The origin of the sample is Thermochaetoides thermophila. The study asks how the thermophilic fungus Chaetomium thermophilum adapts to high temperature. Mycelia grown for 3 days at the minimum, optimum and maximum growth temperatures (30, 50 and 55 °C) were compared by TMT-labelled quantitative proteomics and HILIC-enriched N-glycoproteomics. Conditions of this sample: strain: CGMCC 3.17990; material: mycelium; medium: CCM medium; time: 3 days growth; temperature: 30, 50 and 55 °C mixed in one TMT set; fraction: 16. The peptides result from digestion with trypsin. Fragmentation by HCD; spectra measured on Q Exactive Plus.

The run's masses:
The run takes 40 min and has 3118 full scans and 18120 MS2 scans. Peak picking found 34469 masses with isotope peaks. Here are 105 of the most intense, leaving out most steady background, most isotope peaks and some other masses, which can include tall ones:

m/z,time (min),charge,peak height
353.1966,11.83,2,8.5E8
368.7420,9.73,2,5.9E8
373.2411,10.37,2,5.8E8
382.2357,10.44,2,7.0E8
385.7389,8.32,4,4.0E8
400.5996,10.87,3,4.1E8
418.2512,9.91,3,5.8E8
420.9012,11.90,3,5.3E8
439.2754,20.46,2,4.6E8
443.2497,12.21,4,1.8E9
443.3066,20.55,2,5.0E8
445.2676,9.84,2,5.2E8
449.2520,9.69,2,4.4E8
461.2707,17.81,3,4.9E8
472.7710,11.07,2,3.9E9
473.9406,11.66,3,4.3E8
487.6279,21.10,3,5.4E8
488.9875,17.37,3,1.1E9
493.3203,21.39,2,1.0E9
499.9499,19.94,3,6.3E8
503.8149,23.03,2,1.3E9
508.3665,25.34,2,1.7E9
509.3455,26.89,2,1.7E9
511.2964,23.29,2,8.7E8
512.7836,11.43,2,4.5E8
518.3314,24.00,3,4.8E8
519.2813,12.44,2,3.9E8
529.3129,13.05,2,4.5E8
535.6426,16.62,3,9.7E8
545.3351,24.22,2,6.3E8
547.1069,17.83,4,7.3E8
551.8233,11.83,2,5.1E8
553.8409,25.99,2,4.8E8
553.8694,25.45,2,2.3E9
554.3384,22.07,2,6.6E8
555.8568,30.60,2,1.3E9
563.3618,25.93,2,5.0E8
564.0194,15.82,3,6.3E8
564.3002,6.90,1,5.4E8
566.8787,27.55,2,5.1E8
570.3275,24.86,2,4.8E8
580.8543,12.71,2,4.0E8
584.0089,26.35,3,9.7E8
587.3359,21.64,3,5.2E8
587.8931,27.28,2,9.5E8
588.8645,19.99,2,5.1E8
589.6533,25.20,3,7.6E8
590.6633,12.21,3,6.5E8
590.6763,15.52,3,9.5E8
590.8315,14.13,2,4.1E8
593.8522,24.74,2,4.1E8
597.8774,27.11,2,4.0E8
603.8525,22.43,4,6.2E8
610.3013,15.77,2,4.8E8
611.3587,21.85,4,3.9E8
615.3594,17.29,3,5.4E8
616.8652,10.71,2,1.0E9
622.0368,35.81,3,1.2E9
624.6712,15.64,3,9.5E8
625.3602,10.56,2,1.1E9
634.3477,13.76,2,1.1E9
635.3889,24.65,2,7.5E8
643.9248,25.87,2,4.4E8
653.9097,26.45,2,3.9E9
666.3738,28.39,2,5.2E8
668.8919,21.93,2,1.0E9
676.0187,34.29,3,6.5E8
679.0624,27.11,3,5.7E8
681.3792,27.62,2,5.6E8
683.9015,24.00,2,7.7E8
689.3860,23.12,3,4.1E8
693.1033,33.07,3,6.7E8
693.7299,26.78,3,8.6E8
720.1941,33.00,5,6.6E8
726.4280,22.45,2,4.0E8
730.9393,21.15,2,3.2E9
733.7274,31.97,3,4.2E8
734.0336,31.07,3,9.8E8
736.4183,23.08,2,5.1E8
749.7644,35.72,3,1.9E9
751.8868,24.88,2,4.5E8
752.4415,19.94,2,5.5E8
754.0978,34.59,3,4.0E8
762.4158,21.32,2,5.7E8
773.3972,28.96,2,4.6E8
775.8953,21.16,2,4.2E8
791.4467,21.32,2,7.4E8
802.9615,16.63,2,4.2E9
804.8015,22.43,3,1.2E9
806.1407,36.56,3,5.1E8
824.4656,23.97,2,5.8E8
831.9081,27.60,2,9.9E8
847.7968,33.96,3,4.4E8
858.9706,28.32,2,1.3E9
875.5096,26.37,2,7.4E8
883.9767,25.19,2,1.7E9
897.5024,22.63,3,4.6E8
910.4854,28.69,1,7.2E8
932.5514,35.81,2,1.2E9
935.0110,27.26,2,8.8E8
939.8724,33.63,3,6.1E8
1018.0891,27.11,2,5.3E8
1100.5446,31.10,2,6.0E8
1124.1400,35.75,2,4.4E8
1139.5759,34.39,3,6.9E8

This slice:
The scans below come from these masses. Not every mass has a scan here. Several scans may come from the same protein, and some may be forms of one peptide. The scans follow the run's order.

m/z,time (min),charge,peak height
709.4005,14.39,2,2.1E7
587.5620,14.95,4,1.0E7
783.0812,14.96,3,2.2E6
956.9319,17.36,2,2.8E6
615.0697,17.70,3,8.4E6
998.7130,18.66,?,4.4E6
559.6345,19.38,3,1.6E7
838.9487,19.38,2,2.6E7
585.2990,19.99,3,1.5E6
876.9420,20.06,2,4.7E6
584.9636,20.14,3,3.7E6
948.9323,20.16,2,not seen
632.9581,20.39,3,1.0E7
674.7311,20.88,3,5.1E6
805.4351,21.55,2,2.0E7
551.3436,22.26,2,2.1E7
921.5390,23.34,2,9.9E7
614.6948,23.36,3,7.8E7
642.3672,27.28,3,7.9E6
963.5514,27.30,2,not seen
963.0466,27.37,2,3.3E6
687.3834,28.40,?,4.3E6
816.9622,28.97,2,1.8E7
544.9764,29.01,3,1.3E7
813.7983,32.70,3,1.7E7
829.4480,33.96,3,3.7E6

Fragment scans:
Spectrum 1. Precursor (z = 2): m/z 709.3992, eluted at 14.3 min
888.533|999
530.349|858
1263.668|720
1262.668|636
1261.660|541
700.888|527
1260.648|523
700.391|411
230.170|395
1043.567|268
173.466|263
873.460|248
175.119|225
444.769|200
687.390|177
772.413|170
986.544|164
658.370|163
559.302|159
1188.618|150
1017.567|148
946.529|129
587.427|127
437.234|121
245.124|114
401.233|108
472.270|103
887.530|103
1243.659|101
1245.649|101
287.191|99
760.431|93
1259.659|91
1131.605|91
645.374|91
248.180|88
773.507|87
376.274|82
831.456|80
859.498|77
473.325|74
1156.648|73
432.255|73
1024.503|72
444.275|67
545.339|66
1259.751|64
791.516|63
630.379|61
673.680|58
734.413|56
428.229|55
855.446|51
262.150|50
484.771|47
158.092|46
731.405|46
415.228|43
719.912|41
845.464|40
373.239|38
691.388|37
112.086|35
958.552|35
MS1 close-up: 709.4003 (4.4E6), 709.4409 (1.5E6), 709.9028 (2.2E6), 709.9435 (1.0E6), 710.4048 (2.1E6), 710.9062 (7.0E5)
Peak labels:
* 112.086 = Imm-R-NH3
* 158.092 = y1-NH3
* 175.119 = y1
* 230.170 = cleaved tag
* 245.124 = y2-NH3
* 262.150 = y2
* 287.191 = b1
* 373.239 = a2
* 401.233 = b2
* 415.228 = y4-NH3
* 432.255 = y4
* 444.275 = a3
* 472.270 = b3
* 545.339 = y5
* 559.302 = b4
* 630.379 = a5
* 658.370 = b5
* 700.391 = p-H2O^2
* 700.888 = p-NH3^2
* 760.431 = y7
* 772.413 = b6
* 845.464 = a7
* 855.446 = b7-H2O
* 859.498 = y8
* 873.460 = b7
* 946.529 = y9
* 958.552 = a8
* 986.544 = b8
* 1017.567 = y10
* 1043.567 = b9
* 1131.605 = y11
* 1156.648 = b10
Ranking:
1) [+229.1629]-GNASVNTIGISR 99%

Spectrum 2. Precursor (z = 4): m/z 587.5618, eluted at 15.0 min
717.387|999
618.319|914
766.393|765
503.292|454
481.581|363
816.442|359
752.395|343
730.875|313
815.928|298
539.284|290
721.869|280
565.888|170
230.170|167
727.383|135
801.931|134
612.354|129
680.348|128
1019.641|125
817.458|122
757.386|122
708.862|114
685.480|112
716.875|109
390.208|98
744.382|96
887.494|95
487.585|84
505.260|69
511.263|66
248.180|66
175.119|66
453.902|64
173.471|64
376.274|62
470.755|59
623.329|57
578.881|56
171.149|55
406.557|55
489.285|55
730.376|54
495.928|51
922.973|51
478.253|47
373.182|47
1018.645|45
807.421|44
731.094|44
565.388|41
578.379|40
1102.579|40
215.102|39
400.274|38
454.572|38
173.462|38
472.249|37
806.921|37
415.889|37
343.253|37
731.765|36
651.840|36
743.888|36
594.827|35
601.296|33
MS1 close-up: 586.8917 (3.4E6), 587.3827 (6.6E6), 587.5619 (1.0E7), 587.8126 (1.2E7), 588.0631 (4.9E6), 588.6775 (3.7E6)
Peak labels:
* 175.119 = y1
* 215.102 = int VD
* 230.170 = cleaved tag
* 343.253 = b1
* 373.182 = y3-NH3
* 390.208 = y3
* 400.274 = b2
* 415.889 = b10^3
* 453.902 = b12^3
* 470.755 = b7^2
* 487.585 = b13^3
* 503.292 = y4
* 511.263 = b14^3
* 539.284 = b8^2
* 601.296 = y5-NH3
* 612.354 = b4
* 618.319 = y5
* 623.329 = b10^2
* 651.840 = b11^2
* 680.348 = b12^2
* 717.387 = y6
* 721.869 = b13-H2O^2
* 727.383 = b5
* 730.875 = b13^2
* 757.386 = b14-H2O^2
* 766.393 = b14^2
* 801.931 = y16-H2O^2
* 806.921 = b15-H2O^2
* 807.421 = b15-H2O^2 iso1
* 815.928 = b15^2
* 887.494 = y8
* 922.973 = b17^2
* 1102.579 = y11
Ranking:
1) [+229.1629]-LGPDDGRHPAGGTAVVDLNTR 99%

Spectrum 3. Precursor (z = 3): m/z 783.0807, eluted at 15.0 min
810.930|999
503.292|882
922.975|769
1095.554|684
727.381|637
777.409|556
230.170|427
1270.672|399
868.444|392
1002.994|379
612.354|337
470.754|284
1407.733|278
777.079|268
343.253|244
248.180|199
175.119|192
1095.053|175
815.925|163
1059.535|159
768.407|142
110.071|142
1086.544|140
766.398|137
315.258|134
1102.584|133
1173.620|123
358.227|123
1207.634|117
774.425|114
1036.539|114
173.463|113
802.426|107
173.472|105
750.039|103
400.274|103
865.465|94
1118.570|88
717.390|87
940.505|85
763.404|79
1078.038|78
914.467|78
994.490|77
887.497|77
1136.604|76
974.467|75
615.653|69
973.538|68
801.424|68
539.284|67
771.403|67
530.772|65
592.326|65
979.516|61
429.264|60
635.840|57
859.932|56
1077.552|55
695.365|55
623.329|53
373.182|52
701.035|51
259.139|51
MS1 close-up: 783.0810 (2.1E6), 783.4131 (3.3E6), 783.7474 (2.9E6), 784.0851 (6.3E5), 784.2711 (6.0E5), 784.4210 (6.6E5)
Same neutral mass as scan 2, in a different charge state and at about the same time. Shared peaks include that scan's b14^2, b15^2, b17^2, y1, y4, y6, y8 and y11.
Peak labels:
* 110.071 = Imm-H
* 175.119 = y1
* 230.170 = cleaved tag
* 259.139 = y2-NH3
* 315.258 = a1
* 343.253 = b1
* 373.182 = y3-NH3
* 400.274 = b2
* 470.754 = b7^2
* 503.292 = y4
* 530.772 = b8-NH3^2
* 539.284 = b8^2
* 612.354 = b4
* 623.329 = b10^2
* 635.840 = y13^2
* 695.365 = y14-H2O^2
* 717.390 = y6
* 727.381 = b5
* 766.398 = b14^2
* 777.079 = p-H2O^3
* 777.409 = p-NH3^3
* 810.930 = y16^2
* 815.925 = b15^2
* 859.932 = y17-NH3^2
* 865.465 = b16^2
* 868.444 = y17^2
* 887.497 = y8
* 914.467 = b17-NH3^2
* 922.975 = b17^2
* 940.505 = b7
* 979.516 = b18^2
* 994.490 = y20-NH3^2
* 1002.994 = y20^2
* 1036.539 = b19^2
* 1077.552 = b8
* 1102.584 = y11
* 1173.620 = y12
* 1270.672 = y13
* 1407.733 = y14
Ranking:
1) [+229.1629]-LGPDDGRHPAGGTAVVDLNTR 99%

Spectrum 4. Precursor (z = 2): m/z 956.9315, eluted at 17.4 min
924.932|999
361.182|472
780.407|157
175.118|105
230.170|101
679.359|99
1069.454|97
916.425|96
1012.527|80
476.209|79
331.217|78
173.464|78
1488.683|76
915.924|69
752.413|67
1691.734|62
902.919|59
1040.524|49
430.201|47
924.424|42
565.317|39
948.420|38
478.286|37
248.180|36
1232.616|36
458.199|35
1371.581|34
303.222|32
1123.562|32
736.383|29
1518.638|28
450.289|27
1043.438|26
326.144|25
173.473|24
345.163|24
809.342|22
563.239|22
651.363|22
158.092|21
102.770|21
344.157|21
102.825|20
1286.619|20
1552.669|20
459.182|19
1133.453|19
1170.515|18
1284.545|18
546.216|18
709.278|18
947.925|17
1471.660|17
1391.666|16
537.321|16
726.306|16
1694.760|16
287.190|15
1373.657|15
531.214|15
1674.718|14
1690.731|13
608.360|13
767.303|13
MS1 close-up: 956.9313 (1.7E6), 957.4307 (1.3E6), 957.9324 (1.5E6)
Peak labels:
* 158.092 = y1-NH3
* 175.118 = y1
* 230.170 = cleaved tag
* 303.222 = a1
* 331.217 = b1
* 344.157 = y3-NH3
* 361.182 = y3
* 450.289 = a2
* 458.199 = y4-H2O
* 459.182 = y4-NH3
* 476.209 = y4
* 478.286 = b2
* 537.321 = a3
* 546.216 = y5-NH3
* 563.239 = y5
* 565.317 = b3
* 651.363 = a4
* 679.359 = b4
* 709.278 = y6-NH3
* 726.306 = y6
* 752.413 = a5
* 780.407 = b5
* 809.342 = y7-CH4SO
* 924.932 = p-CH4SO^2
* 947.925 = p-H2O^2
* 948.420 = p-NH3^2
* 1012.527 = a7
* 1040.524 = b7
* 1069.454 = y9-CH4SO
* 1123.562 = b8-CH4SO
* 1133.453 = y9
* 1284.545 = y11-CH4SO
* 1286.619 = b9-CH4SO
* 1371.581 = y12-CH4SO
* 1373.657 = b10-CH4SO
* 1488.683 = b11-CH4SO
* 1518.638 = y13-CH4SO
* 1552.669 = b11
Ranking:
1) [+229.1629]-TFSNTPYM[+15.9949]YSN[+0.9840]GER 99%

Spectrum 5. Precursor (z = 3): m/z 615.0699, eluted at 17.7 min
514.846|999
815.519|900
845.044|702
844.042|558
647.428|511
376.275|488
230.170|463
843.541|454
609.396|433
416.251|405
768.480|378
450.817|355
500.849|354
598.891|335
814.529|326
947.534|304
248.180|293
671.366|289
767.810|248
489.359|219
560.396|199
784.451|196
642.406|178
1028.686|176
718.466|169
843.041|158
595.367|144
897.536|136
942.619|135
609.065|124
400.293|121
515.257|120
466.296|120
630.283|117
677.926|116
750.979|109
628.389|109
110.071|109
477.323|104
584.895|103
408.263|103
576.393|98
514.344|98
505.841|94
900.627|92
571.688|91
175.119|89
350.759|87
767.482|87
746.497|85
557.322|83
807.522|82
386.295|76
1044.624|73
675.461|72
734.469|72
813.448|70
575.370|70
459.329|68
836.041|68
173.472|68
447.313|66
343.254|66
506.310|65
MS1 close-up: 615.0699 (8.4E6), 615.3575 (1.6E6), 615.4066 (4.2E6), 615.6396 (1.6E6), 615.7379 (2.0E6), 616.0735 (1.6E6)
Peak labels:
* 230.170 = cleaved tag
* 343.254 = b1
* 350.759 = b2^2
* 376.275 = y1
* 400.293 = b3^2
* 408.263 = y6^2
* 450.817 = b4^2
* 489.359 = y2
* 505.841 = b5-H2O^2
* 514.846 = b5^2
* 560.396 = y3
* 598.891 = b7^2
* 609.065 = p-H2O^3
* 609.396 = p-NH3^3
* 642.406 = b8^2
* 647.428 = y4
* 677.926 = b9^2
* 718.466 = y5
* 734.469 = b10^2
* 750.979 = y10^2
* 815.519 = y6
* 900.627 = b4
* 1028.686 = b5
* 1044.624 = y8
Ranking:
1) [+229.1629]-IK[+229.1629]VTQPASALK[+229.1629] 99%

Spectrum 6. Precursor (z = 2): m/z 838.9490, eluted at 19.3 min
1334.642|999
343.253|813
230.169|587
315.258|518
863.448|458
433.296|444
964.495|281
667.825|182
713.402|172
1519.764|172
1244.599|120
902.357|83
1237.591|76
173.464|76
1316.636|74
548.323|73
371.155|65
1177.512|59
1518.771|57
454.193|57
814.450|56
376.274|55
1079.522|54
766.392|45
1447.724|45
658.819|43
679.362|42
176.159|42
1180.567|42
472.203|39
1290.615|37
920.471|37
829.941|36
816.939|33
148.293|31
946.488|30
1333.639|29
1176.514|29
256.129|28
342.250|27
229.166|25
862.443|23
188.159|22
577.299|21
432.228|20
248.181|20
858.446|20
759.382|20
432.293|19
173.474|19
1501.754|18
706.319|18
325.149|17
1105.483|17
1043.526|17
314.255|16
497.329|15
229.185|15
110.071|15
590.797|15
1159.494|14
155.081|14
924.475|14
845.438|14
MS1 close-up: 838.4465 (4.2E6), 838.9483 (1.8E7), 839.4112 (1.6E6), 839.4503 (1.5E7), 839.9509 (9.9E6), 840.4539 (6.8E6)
Peak labels:
* 155.081 = int PG
* 230.169 = cleaved tag
* 256.129 = int PGT
* 315.258 = a1
* 343.253 = b1
* 371.155 = int PGTD
* 376.274 = y1
* 432.228 = y6^2
* 433.296 = y2
* 472.203 = int PGTDT
* 497.329 = b3
* 548.323 = y3
* 658.819 = y11-H2O^2
* 667.825 = y11^2
* 679.362 = y4
* 713.402 = b5
* 766.392 = y5
* 814.450 = b6
* 829.941 = p-H2O^2
* 845.438 = y6-H2O
* 863.448 = y6
* 946.488 = y7-H2O
* 964.495 = y7
* 1079.522 = y8
* 1180.567 = y9
* 1237.591 = y10
* 1244.599 = b10
* 1316.636 = y11-H2O
* 1334.642 = y11
Ranking:
1) [+229.1629]-IPGTDTPSMDGK[+229.1629] 99%

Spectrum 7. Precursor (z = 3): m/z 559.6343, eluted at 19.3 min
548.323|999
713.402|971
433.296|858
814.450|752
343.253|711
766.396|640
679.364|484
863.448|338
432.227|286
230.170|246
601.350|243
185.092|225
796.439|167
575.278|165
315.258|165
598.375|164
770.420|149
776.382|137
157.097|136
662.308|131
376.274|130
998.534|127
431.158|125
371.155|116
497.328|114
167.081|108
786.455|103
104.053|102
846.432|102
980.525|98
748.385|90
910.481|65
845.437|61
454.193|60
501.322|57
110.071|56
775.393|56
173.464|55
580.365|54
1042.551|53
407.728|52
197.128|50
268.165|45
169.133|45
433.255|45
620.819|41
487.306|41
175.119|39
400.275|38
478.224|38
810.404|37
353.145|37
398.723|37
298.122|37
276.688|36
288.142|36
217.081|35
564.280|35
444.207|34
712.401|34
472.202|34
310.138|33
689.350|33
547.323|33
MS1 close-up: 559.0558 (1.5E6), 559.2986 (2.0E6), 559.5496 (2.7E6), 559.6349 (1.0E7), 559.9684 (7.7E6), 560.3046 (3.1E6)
The same neutral mass as scan 6, in a different charge state and at about the same time. Recurring here: that scan's b6, y1, y2, y3, y4, y5, y6 and y6^2.
Peak labels:
* 104.053 = Imm-M
* 157.097 = int PS-CO
* 167.081 = int PS-H2O
* 185.092 = int PS
* 217.081 = int TD
* 230.170 = cleaved tag
* 315.258 = a1
* 343.253 = b1
* 371.155 = int PGTD
* 376.274 = y1
* 431.158 = int PSMD
* 432.227 = y6^2
* 433.296 = y2
* 472.202 = int PGTDT
* 497.328 = b3
* 548.323 = y3
* 580.365 = b4-H2O
* 598.375 = b4
* 679.364 = y4
* 713.402 = b5
* 748.385 = y5-H2O
* 766.396 = y5
* 786.455 = a6
* 796.439 = b6-H2O
* 814.450 = b6
* 845.437 = y6-H2O
* 863.448 = y6
* 980.525 = b8-H2O
* 998.534 = b8
Ranking:
1) [+229.1629]-IPGTDTPSMDGK[+229.1629] 99%

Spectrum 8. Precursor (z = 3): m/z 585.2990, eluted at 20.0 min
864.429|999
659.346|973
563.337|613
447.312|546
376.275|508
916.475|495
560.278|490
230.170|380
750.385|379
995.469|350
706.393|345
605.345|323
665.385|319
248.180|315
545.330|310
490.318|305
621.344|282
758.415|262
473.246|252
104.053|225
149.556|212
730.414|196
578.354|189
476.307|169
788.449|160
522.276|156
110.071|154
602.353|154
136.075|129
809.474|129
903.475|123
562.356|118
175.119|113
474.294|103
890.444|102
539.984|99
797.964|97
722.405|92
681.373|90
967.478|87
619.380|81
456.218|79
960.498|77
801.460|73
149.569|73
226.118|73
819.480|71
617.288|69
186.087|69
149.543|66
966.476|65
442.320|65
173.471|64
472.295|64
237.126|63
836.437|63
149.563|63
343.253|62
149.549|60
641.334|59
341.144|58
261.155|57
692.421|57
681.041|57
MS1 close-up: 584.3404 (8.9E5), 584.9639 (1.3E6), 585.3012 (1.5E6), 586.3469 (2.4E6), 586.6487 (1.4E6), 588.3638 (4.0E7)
Peak labels:
* 104.053 = Imm-M
* 136.075 = Imm-Y
* 175.119 = y1
* 230.170 = cleaved tag
* 237.126 = y4^2
* 456.218 = y4-NH3
* 473.246 = y4
* 522.276 = b2
* 560.278 = y5
* 621.344 = b3
* 641.334 = y6-H2O
* 659.346 = y6
* 750.385 = b4
* 758.415 = y7
* 836.437 = a5
* 864.429 = b5
* 967.478 = a6
* 995.469 = b6
Ranking:
1) [+229.1629]-EYVENMVVSPSNR at M+1 99%

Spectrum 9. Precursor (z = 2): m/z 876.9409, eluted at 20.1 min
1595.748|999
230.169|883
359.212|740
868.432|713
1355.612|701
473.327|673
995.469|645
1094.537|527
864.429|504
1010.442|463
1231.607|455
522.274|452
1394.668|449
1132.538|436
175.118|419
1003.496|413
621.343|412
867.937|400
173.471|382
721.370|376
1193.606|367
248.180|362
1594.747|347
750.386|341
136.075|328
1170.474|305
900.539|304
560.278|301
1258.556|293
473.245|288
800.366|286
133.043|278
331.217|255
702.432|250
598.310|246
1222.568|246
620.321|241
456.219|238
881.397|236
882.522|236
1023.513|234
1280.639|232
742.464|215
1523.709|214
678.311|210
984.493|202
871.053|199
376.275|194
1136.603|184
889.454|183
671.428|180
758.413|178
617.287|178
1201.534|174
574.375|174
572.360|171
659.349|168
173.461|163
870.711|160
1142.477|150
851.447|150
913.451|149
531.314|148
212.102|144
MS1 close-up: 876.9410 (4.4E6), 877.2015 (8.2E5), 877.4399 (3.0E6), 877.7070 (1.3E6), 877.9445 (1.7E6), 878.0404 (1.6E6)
Peak labels:
* 136.075 = Imm-Y
* 175.118 = y1
* 230.169 = cleaved tag
* 331.217 = a1
* 359.212 = b1
* 456.219 = y4-NH3
* 473.245 = y4
* 522.274 = b2
* 560.278 = y5
* 621.343 = b3
* 659.349 = y6
* 750.386 = b4
* 758.413 = y7
* 864.429 = b5
* 867.937 = p-H2O^2
* 868.432 = p-NH3^2
* 889.454 = y8
* 995.469 = b6
* 1003.496 = y9
* 1094.537 = b7
* 1132.538 = y10
* 1193.606 = b8
* 1231.607 = y11
* 1280.639 = b9
* 1394.668 = y12
Ranking:
1) [+229.1629]-EYVENMVVSPSNR 99%

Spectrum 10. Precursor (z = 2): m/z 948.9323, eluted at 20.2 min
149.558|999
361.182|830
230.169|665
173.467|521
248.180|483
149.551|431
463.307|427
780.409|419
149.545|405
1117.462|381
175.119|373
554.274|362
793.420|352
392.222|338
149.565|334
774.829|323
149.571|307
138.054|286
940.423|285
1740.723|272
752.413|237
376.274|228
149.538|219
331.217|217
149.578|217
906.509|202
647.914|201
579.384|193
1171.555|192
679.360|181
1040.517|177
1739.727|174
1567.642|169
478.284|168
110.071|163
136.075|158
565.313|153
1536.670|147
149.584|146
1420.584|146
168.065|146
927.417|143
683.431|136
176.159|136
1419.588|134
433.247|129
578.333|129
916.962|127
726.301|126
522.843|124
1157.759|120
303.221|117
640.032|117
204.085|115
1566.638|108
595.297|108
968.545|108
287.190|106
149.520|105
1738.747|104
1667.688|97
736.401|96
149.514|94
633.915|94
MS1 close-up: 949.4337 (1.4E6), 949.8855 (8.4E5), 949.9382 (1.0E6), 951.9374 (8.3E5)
Against scan 4, this peptide measures about 16.00 Da lighter. The peaks in common include scan 4's b2, b3, b4, b5, b7, y1, y3 and y6. Shifted by that mass: that scan's b11 to 1536.670, y9 to 1117.462.
Peak labels:
* 136.075 = Imm-Y
* 175.119 = y1
* 230.169 = cleaved tag
* 303.221 = a1
* 331.217 = b1
* 361.182 = y3
* 478.284 = b2
* 565.313 = b3
* 679.360 = b4
* 726.301 = y6
* 752.413 = a5
* 774.829 = y13-H2O^2
* 780.409 = b5
* 940.423 = p-NH3^2
* 1040.517 = b7
* 1117.462 = y9
* 1171.555 = b8
* 1419.588 = y12
* 1420.584 = y12 iso1
* 1536.670 = b11
* 1566.638 = y13
* 1567.642 = y13 iso1
Ranking:
1) [+229.1629]-TFSNTPYMYSN[+0.9840]GER 98%

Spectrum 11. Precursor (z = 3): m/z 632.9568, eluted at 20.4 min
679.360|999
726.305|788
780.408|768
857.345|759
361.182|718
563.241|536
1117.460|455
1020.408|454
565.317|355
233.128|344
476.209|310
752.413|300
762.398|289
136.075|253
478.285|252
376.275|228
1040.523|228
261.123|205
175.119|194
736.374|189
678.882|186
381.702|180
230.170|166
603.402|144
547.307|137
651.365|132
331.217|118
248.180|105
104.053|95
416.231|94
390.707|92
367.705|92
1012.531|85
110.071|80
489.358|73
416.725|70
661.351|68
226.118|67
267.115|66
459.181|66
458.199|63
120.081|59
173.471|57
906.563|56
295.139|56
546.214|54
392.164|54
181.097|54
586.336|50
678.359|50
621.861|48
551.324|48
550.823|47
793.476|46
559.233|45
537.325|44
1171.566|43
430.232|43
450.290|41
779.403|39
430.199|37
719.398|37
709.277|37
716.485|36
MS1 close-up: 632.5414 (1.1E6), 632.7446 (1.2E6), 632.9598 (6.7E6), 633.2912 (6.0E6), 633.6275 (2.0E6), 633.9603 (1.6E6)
Same neutral mass as scan 10, at another charge and at about the same time. The peaks in common include scan 10's b4, b5, b7, b8, y1, y3, y6 and y9.
Peak labels:
* 104.053 = Imm-M
* 120.081 = Imm-F
* 136.075 = Imm-Y
* 175.119 = y1
* 181.097 = y3^2
* 230.170 = cleaved tag
* 233.128 = int PY-CO
* 261.123 = int PY
* 331.217 = b1
* 361.182 = y3
* 392.164 = int PYM
* 450.290 = a2
* 458.199 = y4-H2O
* 459.181 = y4-NH3
* 476.209 = y4
* 478.285 = b2
* 537.325 = a3
* 546.214 = y5-NH3
* 547.307 = b3-H2O
* 559.233 = y9^2
* 563.241 = y5
* 565.317 = b3
* 651.365 = a4
* 661.351 = b4-H2O
* 679.360 = b4
* 709.277 = y6-NH3
* 726.305 = y6
* 752.413 = a5
* 762.398 = b5-H2O
* 780.408 = b5
* 857.345 = y7
* 1012.531 = a7
* 1020.408 = y8
* 1040.523 = b7
* 1117.460 = y9
* 1171.566 = b8
Ranking:
1) [+229.1629]-TFSNTPYMYSN[+0.9840]GER 99%

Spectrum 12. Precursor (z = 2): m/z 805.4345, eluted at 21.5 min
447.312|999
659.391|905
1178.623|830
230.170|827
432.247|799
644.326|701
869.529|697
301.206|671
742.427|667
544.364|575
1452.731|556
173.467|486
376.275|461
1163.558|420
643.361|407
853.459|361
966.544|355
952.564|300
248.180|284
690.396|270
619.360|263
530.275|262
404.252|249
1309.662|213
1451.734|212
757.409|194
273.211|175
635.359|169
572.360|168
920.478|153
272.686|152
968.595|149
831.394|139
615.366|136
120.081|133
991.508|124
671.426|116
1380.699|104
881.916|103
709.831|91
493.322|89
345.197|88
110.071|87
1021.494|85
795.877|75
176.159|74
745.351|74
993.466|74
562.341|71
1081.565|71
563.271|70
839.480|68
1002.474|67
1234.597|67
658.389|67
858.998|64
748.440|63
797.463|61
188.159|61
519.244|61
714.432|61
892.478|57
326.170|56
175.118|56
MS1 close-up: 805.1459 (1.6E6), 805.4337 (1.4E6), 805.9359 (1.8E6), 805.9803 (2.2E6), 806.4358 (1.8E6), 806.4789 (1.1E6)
Peak labels:
* 230.170 = cleaved tag
* 273.211 = a1
* 301.206 = b1
* 326.170 = int PDI
* 376.275 = y1
* 404.252 = a2
* 432.247 = b2
* 447.312 = y2
* 562.341 = y3
* 619.360 = y4
* 644.326 = b4
* 690.396 = y5
* 757.409 = b5
* 853.459 = y6
* 892.478 = a6
* 920.478 = b6
* 966.544 = y7
* 991.508 = b7
* 1081.565 = y8
* 1163.558 = b9
* 1178.623 = y9
* 1234.597 = b10
* 1309.662 = y10
Ranking:
1) [+229.1629]-AMPDIYAGDAK[+229.1629] 99%

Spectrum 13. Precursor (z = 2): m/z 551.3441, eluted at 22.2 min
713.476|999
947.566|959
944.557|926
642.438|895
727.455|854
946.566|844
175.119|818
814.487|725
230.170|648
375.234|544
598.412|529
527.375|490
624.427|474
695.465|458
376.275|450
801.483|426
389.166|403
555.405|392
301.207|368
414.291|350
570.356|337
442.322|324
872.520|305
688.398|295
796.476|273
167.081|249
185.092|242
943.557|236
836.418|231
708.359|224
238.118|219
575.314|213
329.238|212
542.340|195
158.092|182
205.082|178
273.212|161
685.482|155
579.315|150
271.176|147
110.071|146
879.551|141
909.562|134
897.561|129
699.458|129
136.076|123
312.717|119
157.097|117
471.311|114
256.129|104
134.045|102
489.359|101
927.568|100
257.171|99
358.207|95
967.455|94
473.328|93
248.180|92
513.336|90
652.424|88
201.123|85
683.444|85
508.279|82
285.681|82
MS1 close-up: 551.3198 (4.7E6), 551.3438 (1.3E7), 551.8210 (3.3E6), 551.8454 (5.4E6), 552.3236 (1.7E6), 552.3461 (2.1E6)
Peak labels:
* 158.092 = y1-NH3
* 175.119 = y1
* 230.170 = cleaved tag
* 271.176 = y2-NH3
* 273.212 = a1
* 301.207 = b1
* 358.207 = y3-NH3
* 375.234 = y3
* 414.291 = b2
* 527.375 = b3
* 542.340 = p-H2O^2
* 575.314 = y5
* 598.412 = b4
* 688.398 = y6
* 699.458 = a5
* 727.455 = b5
* 796.476 = b6-H2O
* 801.483 = y7
* 814.487 = b6
* 909.562 = b7-H2O
* 927.568 = b7
Ranking:
1) [+229.1629]-ALLAESLR 99%
Probable co-eluting peptide: [+229.1629]-MFAEQMIGHK[+229.1629], 3+, precursor 550.63. Ions: y1 376.275, b2 508.279, y2 513.336, y3 570.356, b3 579.315, y4 683.444, b4 708.359, b5 836.418, b6 967.455

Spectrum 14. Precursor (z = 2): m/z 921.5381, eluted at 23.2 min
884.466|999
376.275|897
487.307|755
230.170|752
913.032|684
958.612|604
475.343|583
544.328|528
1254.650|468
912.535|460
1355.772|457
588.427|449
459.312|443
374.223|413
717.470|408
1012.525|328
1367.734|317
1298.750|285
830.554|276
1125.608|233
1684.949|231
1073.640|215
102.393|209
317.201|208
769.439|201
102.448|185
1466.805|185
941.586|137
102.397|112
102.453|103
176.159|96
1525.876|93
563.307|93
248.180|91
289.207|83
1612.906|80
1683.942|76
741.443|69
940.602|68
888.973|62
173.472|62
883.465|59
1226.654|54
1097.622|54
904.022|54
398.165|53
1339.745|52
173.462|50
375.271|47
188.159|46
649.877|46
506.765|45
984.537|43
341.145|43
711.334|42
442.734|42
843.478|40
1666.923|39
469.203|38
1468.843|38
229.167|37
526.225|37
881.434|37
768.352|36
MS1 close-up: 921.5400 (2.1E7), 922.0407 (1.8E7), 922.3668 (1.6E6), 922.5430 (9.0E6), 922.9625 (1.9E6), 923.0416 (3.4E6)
Peak labels:
* 230.170 = cleaved tag
* 289.207 = a1
* 317.201 = b1
* 341.145 = int PQD
* 374.223 = b2
* 376.275 = y1
* 398.165 = int GPQD
* 459.312 = a3
* 469.203 = int PQDQ
* 475.343 = y2
* 487.307 = b3
* 544.328 = b4
* 588.427 = y3
* 649.877 = y9^2
* 711.334 = int PQDQLE
* 717.470 = y4
* 741.443 = a6
* 769.439 = b6
* 830.554 = y5
* 884.466 = b7
* 912.535 = p-H2O^2
* 913.032 = p-NH3^2
* 940.602 = y6-H2O
* 941.586 = y6-NH3
* 958.612 = y6
* 1012.525 = b8
* 1073.640 = y7
* 1125.608 = b9
* 1226.654 = a10
* 1254.650 = b10
* 1298.750 = y9
* 1339.745 = a11
* 1355.772 = y10
* 1367.734 = b11
* 1466.805 = b12
* 1468.843 = y11
* 1525.876 = y12
Ranking:
1) [+229.1629]-SGIGPQDQLEIVK[+229.1629] 99%

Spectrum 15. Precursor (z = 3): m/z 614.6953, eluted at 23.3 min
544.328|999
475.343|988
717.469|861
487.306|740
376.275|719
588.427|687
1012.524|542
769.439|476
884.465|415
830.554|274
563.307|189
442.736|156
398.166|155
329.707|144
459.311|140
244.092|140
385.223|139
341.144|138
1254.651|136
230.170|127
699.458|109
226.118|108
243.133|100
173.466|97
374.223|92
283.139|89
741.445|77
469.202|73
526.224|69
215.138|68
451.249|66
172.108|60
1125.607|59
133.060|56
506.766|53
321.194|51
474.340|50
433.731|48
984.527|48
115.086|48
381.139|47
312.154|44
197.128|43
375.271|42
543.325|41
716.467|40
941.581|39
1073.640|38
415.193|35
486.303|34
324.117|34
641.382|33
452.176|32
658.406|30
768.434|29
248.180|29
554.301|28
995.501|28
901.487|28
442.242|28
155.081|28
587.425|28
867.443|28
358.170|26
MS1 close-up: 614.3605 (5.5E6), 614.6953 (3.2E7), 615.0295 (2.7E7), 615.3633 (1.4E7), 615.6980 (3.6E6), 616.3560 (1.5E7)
The same neutral mass as scan 14, at another charge and at about the same time. Shared peaks include that scan's b9, b10, y1, y2, y3, y4, y5 and y7.
Peak labels:
* 155.081 = int GP
* 215.138 = int LE-CO
* 226.118 = int PQ
* 230.170 = cleaved tag
* 243.133 = int LE
* 244.092 = int QD
* 283.139 = int GPQ
* 341.144 = int PQD
* 374.223 = b2
* 376.275 = y1
* 398.166 = int GPQD
* 459.311 = a3
* 469.202 = int PQDQ
* 475.343 = y2
* 487.306 = b3
* 544.328 = b4
* 588.427 = y3
* 641.382 = b5
* 699.458 = y4-H2O
* 717.469 = y4
* 741.445 = a6
* 769.439 = b6
* 830.554 = y5
* 867.443 = b7-NH3
* 884.465 = b7
* 941.581 = y6-NH3
* 984.527 = a8
* 995.501 = b8-NH3
* 1012.524 = b8
* 1073.640 = y7
* 1125.607 = b9
* 1254.651 = b10
Ranking:
1) [+229.1629]-SGIGPQDQLEIVK[+229.1629] 99%

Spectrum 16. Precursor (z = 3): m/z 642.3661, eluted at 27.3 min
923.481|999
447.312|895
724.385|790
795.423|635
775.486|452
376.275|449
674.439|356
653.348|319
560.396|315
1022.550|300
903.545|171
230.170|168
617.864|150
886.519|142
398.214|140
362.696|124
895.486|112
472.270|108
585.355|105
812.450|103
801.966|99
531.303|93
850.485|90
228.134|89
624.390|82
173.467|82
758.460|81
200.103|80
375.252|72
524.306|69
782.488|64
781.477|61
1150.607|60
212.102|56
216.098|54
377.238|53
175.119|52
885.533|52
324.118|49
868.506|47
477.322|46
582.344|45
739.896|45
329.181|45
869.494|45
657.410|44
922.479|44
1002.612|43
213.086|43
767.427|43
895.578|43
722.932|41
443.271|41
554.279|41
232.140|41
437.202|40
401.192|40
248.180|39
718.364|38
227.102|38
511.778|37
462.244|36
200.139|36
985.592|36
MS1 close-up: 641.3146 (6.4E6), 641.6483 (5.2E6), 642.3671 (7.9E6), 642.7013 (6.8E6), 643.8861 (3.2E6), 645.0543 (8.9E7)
Peak labels:
* 200.103 = int AQ
* 200.139 = int QV-CO
* 216.098 = int TN
* 228.134 = int QV
* 230.170 = cleaved tag
* 329.181 = int VQT
* 376.275 = y1
* 377.238 = b1
* 443.271 = y6-H2O^2
* 447.312 = y2
* 524.306 = b2
* 560.396 = y3
* 653.348 = b3
* 657.410 = y4-NH3
* 674.439 = y4
* 724.385 = b4
* 758.460 = y5-NH3
* 767.427 = a5
* 775.486 = y5
* 795.423 = b5
* 885.533 = y6-H2O
* 886.519 = y6-NH3
* 895.486 = a6
* 903.545 = y6
* 923.481 = b6
* 985.592 = y7-NH3
* 1002.612 = y7
* 1022.550 = b7
* 1150.607 = b8
Ranking:
1) [+229.1629]-FFEAAQVQTNLAK[+229.1629] 99%

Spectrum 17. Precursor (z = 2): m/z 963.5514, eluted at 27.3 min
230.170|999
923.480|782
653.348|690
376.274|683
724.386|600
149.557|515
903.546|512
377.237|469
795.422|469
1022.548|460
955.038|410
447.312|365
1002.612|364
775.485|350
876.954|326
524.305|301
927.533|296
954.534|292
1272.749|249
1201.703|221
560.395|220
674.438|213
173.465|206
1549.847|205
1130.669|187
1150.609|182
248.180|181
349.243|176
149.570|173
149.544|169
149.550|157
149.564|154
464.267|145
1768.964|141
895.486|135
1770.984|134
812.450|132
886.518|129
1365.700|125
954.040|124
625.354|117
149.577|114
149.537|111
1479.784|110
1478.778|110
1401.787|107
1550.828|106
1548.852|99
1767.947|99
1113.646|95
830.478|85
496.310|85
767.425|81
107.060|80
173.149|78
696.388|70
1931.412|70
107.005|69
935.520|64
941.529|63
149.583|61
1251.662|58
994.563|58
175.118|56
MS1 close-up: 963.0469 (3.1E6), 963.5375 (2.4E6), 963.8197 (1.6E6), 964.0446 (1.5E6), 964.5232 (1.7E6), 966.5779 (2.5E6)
Peak labels:
* 230.170 = cleaved tag
* 349.243 = a1
* 376.274 = y1
* 377.237 = b1
* 447.312 = y2
* 496.310 = a2
* 524.305 = b2
* 560.395 = y3
* 625.354 = a3
* 653.348 = b3
* 674.438 = y4
* 696.388 = a4
* 724.386 = b4
* 767.425 = a5
* 775.485 = y5
* 795.422 = b5
* 886.518 = y6-NH3
* 895.486 = a6
* 903.546 = y6
* 923.480 = b6
* 954.040 = p-H2O^2
* 954.534 = p-NH3^2
* 955.038 = p-NH3^2 iso1
* 1002.612 = y7
* 1022.548 = b7
* 1113.646 = y8-NH3
* 1130.669 = y8
* 1150.609 = b8
* 1201.703 = y9
* 1251.662 = b9
* 1272.749 = y10
* 1365.700 = b10
* 1401.787 = y11
* 1478.778 = b11
* 1479.784 = b11 iso1
* 1548.852 = y12
* 1549.847 = y12 iso1
Ranking:
1) [+229.1629]-FFEAAQVQTNLAK[+229.1629] at M+1 99%

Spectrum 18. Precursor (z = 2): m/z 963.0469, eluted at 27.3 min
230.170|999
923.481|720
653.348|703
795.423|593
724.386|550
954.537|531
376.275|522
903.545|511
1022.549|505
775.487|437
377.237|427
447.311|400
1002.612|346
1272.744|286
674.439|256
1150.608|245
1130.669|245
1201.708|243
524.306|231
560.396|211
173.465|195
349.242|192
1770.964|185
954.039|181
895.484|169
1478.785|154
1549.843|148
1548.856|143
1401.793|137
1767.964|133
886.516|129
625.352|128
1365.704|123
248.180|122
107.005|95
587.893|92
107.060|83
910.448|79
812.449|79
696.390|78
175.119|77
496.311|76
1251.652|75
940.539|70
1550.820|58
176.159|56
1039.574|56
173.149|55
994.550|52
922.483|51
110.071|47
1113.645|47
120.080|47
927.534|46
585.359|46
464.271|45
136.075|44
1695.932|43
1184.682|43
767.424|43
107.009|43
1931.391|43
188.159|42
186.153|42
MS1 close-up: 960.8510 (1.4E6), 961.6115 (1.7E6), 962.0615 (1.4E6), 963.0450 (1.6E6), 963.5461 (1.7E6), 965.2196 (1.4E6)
The same neutral mass as scan 16, in a different charge state and at about the same time. Recurring here: that scan's b8, y1, y2, y3, y4, y5, y6 and y7.
Peak labels:
* 120.080 = Imm-F
* 230.170 = cleaved tag
* 349.242 = a1
* 376.275 = y1
* 377.237 = b1
* 447.311 = y2
* 496.311 = a2
* 524.306 = b2
* 560.396 = y3
* 625.352 = a3
* 653.348 = b3
* 674.439 = y4
* 696.390 = a4
* 724.386 = b4
* 767.424 = a5
* 775.487 = y5
* 795.423 = b5
* 886.516 = y6-NH3
* 895.484 = a6
* 903.545 = y6
* 923.481 = b6
* 954.039 = p-H2O^2
* 954.537 = p-NH3^2
* 994.550 = a7
* 1002.612 = y7
* 1022.549 = b7
* 1113.645 = y8-NH3
* 1130.669 = y8
* 1150.608 = b8
* 1184.682 = y9-NH3
* 1201.708 = y9
* 1251.652 = b9
* 1272.744 = y10
* 1365.704 = b10
* 1401.793 = y11
* 1478.785 = b11
* 1548.856 = y12
Ranking:
1) [+229.1629]-FFEAAQVQTNLAK[+229.1629] 99%

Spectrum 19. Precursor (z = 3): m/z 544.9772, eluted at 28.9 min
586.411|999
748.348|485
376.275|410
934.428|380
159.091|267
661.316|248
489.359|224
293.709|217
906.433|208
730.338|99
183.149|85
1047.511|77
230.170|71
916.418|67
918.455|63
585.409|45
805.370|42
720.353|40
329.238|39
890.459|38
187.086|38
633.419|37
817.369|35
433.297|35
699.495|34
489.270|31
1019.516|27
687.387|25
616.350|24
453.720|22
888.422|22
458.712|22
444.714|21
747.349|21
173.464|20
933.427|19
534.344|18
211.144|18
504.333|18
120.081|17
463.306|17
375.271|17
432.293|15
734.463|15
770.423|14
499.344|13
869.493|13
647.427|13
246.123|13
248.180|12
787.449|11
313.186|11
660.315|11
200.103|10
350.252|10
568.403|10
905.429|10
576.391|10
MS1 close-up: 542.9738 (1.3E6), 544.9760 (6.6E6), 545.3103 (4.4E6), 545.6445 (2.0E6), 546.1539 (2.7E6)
Peak labels:
* 159.091 = Imm-W
* 183.149 = int LP-CO
* 211.144 = int LP
* 230.170 = cleaved tag
* 293.709 = y3^2
* 329.238 = b1
* 350.252 = y4^2
* 376.275 = y1
* 489.270 = b2
* 489.359 = y2
* 568.403 = y3-H2O
* 586.411 = y3
* 661.316 = b4
* 699.495 = y4
* 720.353 = a5
* 730.338 = b5-H2O
* 748.348 = b5
* 906.433 = a6
* 916.418 = b6-H2O
* 934.428 = b6
* 1019.516 = a7
* 1047.511 = b7
Ranking:
1) [+229.1629]-VC[+57.0215]GDSWLPIK[+229.1629] 99%

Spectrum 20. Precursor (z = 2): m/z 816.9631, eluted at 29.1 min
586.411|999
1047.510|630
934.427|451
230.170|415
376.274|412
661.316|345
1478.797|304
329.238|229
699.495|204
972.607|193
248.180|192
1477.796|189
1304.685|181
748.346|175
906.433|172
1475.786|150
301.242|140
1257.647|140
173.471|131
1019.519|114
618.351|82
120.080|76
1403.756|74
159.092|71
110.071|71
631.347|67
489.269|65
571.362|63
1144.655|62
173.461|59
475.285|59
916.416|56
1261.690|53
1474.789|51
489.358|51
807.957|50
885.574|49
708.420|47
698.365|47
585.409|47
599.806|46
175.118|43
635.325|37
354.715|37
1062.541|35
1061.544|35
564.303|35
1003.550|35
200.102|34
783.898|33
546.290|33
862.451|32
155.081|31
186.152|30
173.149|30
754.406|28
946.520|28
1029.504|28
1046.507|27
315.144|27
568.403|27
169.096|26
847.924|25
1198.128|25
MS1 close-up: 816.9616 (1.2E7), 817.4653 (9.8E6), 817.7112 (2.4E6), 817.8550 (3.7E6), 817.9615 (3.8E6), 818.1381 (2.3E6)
Same neutral mass as scan 19, at another charge and at about the same time. The peaks in common include that scan's b4, b5, b6, b7, y1, y2, y3 and y4.
Peak labels:
* 159.092 = Imm-W
* 230.170 = cleaved tag
* 301.242 = a1
* 329.238 = b1
* 376.274 = y1
* 489.269 = b2
* 489.358 = y2
* 546.290 = b3
* 568.403 = y3-H2O
* 586.411 = y3
* 661.316 = b4
* 699.495 = y4
* 748.346 = b5
* 807.957 = p-H2O^2
* 885.574 = y5
* 906.433 = a6
* 916.416 = b6-H2O
* 934.427 = b6
* 972.607 = y6
* 1019.519 = a7
* 1029.504 = b7-H2O
* 1047.510 = b7
* 1144.655 = y8
* 1257.647 = b9
* 1304.685 = y9
Ranking:
1) [+229.1629]-VC[+57.0215]GDSWLPIK[+229.1629] 99%

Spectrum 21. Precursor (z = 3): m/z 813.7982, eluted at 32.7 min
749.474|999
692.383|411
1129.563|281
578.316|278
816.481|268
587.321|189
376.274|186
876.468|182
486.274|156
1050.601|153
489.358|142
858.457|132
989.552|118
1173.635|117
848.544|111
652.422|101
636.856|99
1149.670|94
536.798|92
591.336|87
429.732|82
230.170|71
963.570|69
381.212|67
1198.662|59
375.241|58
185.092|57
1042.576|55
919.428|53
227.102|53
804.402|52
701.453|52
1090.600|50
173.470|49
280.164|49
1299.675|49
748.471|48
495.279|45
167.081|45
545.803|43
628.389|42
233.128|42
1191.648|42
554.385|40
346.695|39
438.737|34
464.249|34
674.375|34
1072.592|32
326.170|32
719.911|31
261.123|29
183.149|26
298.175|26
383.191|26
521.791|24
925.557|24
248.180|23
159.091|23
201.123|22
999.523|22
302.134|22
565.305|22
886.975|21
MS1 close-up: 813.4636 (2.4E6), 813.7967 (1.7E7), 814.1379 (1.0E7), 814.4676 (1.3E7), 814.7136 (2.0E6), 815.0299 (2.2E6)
Peak labels:
* 167.081 = int PS-H2O
* 185.092 = int PS
* 201.123 = int SL
* 230.170 = cleaved tag
* 233.128 = int PY-CO
* 261.123 = int PY
* 280.164 = int PSL-H2O
* 298.175 = int PSL
* 302.134 = int VSD
* 375.241 = y4^2
* 376.274 = y1
* 489.358 = y2
* 591.336 = b3
* 628.389 = b4-CH4SO
* 652.422 = y3
* 674.375 = b4-H2O
* 692.383 = b4
* 749.474 = y4
* 848.544 = y5
* 858.457 = b6-H2O
* 876.468 = b6
* 925.557 = b7-CH4SO
* 963.570 = y6
* 989.552 = b7
* 1050.601 = y7
* 1072.592 = b8-H2O
* 1090.600 = b8
* 1149.670 = y8
* 1173.635 = b9-H2O
* 1191.648 = b9
Ranking:
1) [+229.1629]-M[+15.9949]TITPSLTTVVSDVPYLK[+229.1629] 99%

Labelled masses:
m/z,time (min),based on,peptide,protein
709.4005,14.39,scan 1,[+229.1629]-GNASVNTIGISR,NUP170
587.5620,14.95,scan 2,[+229.1629]-LGPDDGRHPAGGTAVVDLNTR,Cellobiose dehydrogenase-like protein (G0S434)
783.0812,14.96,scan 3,[+229.1629]-LGPDDGRHPAGGTAVVDLNTR,Cellobiose dehydrogenase-like protein (G0S434)
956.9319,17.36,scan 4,[+229.1629]-TFSNTPYM[+15.9949]YSN[+0.9840]GER,Cellobiose dehydrogenase-like protein (G0S434)
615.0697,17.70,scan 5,[+229.1629]-IK[+229.1629]VTQPASALK[+229.1629],NUP170
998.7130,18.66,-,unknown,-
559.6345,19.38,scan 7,[+229.1629]-IPGTDTPSMDGK[+229.1629],Cellobiose dehydrogenase-like protein (G0S434)
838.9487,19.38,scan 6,[+229.1629]-IPGTDTPSMDGK[+229.1629],Cellobiose dehydrogenase-like protein (G0S434)
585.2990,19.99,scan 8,[+229.1629]-EYVENMVVSPSNR at M+1,Cellobiose dehydrogenase-like protein (G0S434)
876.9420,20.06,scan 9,[+229.1629]-EYVENMVVSPSNR,Cellobiose dehydrogenase-like protein (G0S434)
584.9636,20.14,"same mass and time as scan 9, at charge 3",[+229.1629]-EYVENMVVSPSNR,Cellobiose dehydrogenase-like protein (G0S434)
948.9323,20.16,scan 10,[+229.1629]-TFSNTPYMYSN[+0.9840]GER,Cellobiose dehydrogenase-like protein (G0S434)
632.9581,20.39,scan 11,[+229.1629]-TFSNTPYMYSN[+0.9840]GER,Cellobiose dehydrogenase-like protein (G0S434)
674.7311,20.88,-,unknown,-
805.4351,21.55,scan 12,[+229.1629]-AMPDIYAGDAK[+229.1629],Cellobiose dehydrogenase-like protein (G0S434)
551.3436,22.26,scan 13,[+229.1629]-ALLAESLR,NUP170
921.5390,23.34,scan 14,[+229.1629]-SGIGPQDQLEIVK[+229.1629],Cellobiose dehydrogenase-like protein (G0S434)
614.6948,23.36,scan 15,[+229.1629]-SGIGPQDQLEIVK[+229.1629],Cellobiose dehydrogenase-like protein (G0S434)
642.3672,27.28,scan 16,[+229.1629]-FFEAAQVQTNLAK[+229.1629],NUP170
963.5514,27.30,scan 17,[+229.1629]-FFEAAQVQTNLAK[+229.1629] at M+1,NUP170
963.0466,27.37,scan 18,[+229.1629]-FFEAAQVQTNLAK[+229.1629],NUP170
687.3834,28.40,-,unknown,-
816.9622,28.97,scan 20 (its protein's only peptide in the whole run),[+229.1629]-VC[+57.0215]GDSWLPIK[+229.1629],Reductase-like protein (G0S725) (rests on one peptide)
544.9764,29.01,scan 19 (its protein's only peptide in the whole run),[+229.1629]-VC[+57.0215]GDSWLPIK[+229.1629],Reductase-like protein (G0S725) (rests on one peptide)
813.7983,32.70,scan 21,[+229.1629]-M[+15.9949]TITPSLTTVVSDVPYLK[+229.1629],Cellobiose dehydrogenase-like protein (G0S434)
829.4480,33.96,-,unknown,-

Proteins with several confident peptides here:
- Scans 1, 5, 13, 16, 17 and 18: 4 peptides of Nucleoporin NUP170 (NUP170, G0S7B6, Chaetomium thermophilum). These scans cover residues 499-509, 877-884, 1056-1068 and 1087-1098 of its 1416 residues.
- Scans 2, 3, 4, 6, 7, 8, 9, 10, 11, 12, 14, 15 and 21: 7 peptides of Cellobiose dehydrogenase-like protein (CTHT_0022390, G0S434, Chaetomium thermophilum). These scans cover residues 123-133, 380-391, 425-438, 515-527, 653-670, 708-720 and 731-751 of its 832 residues.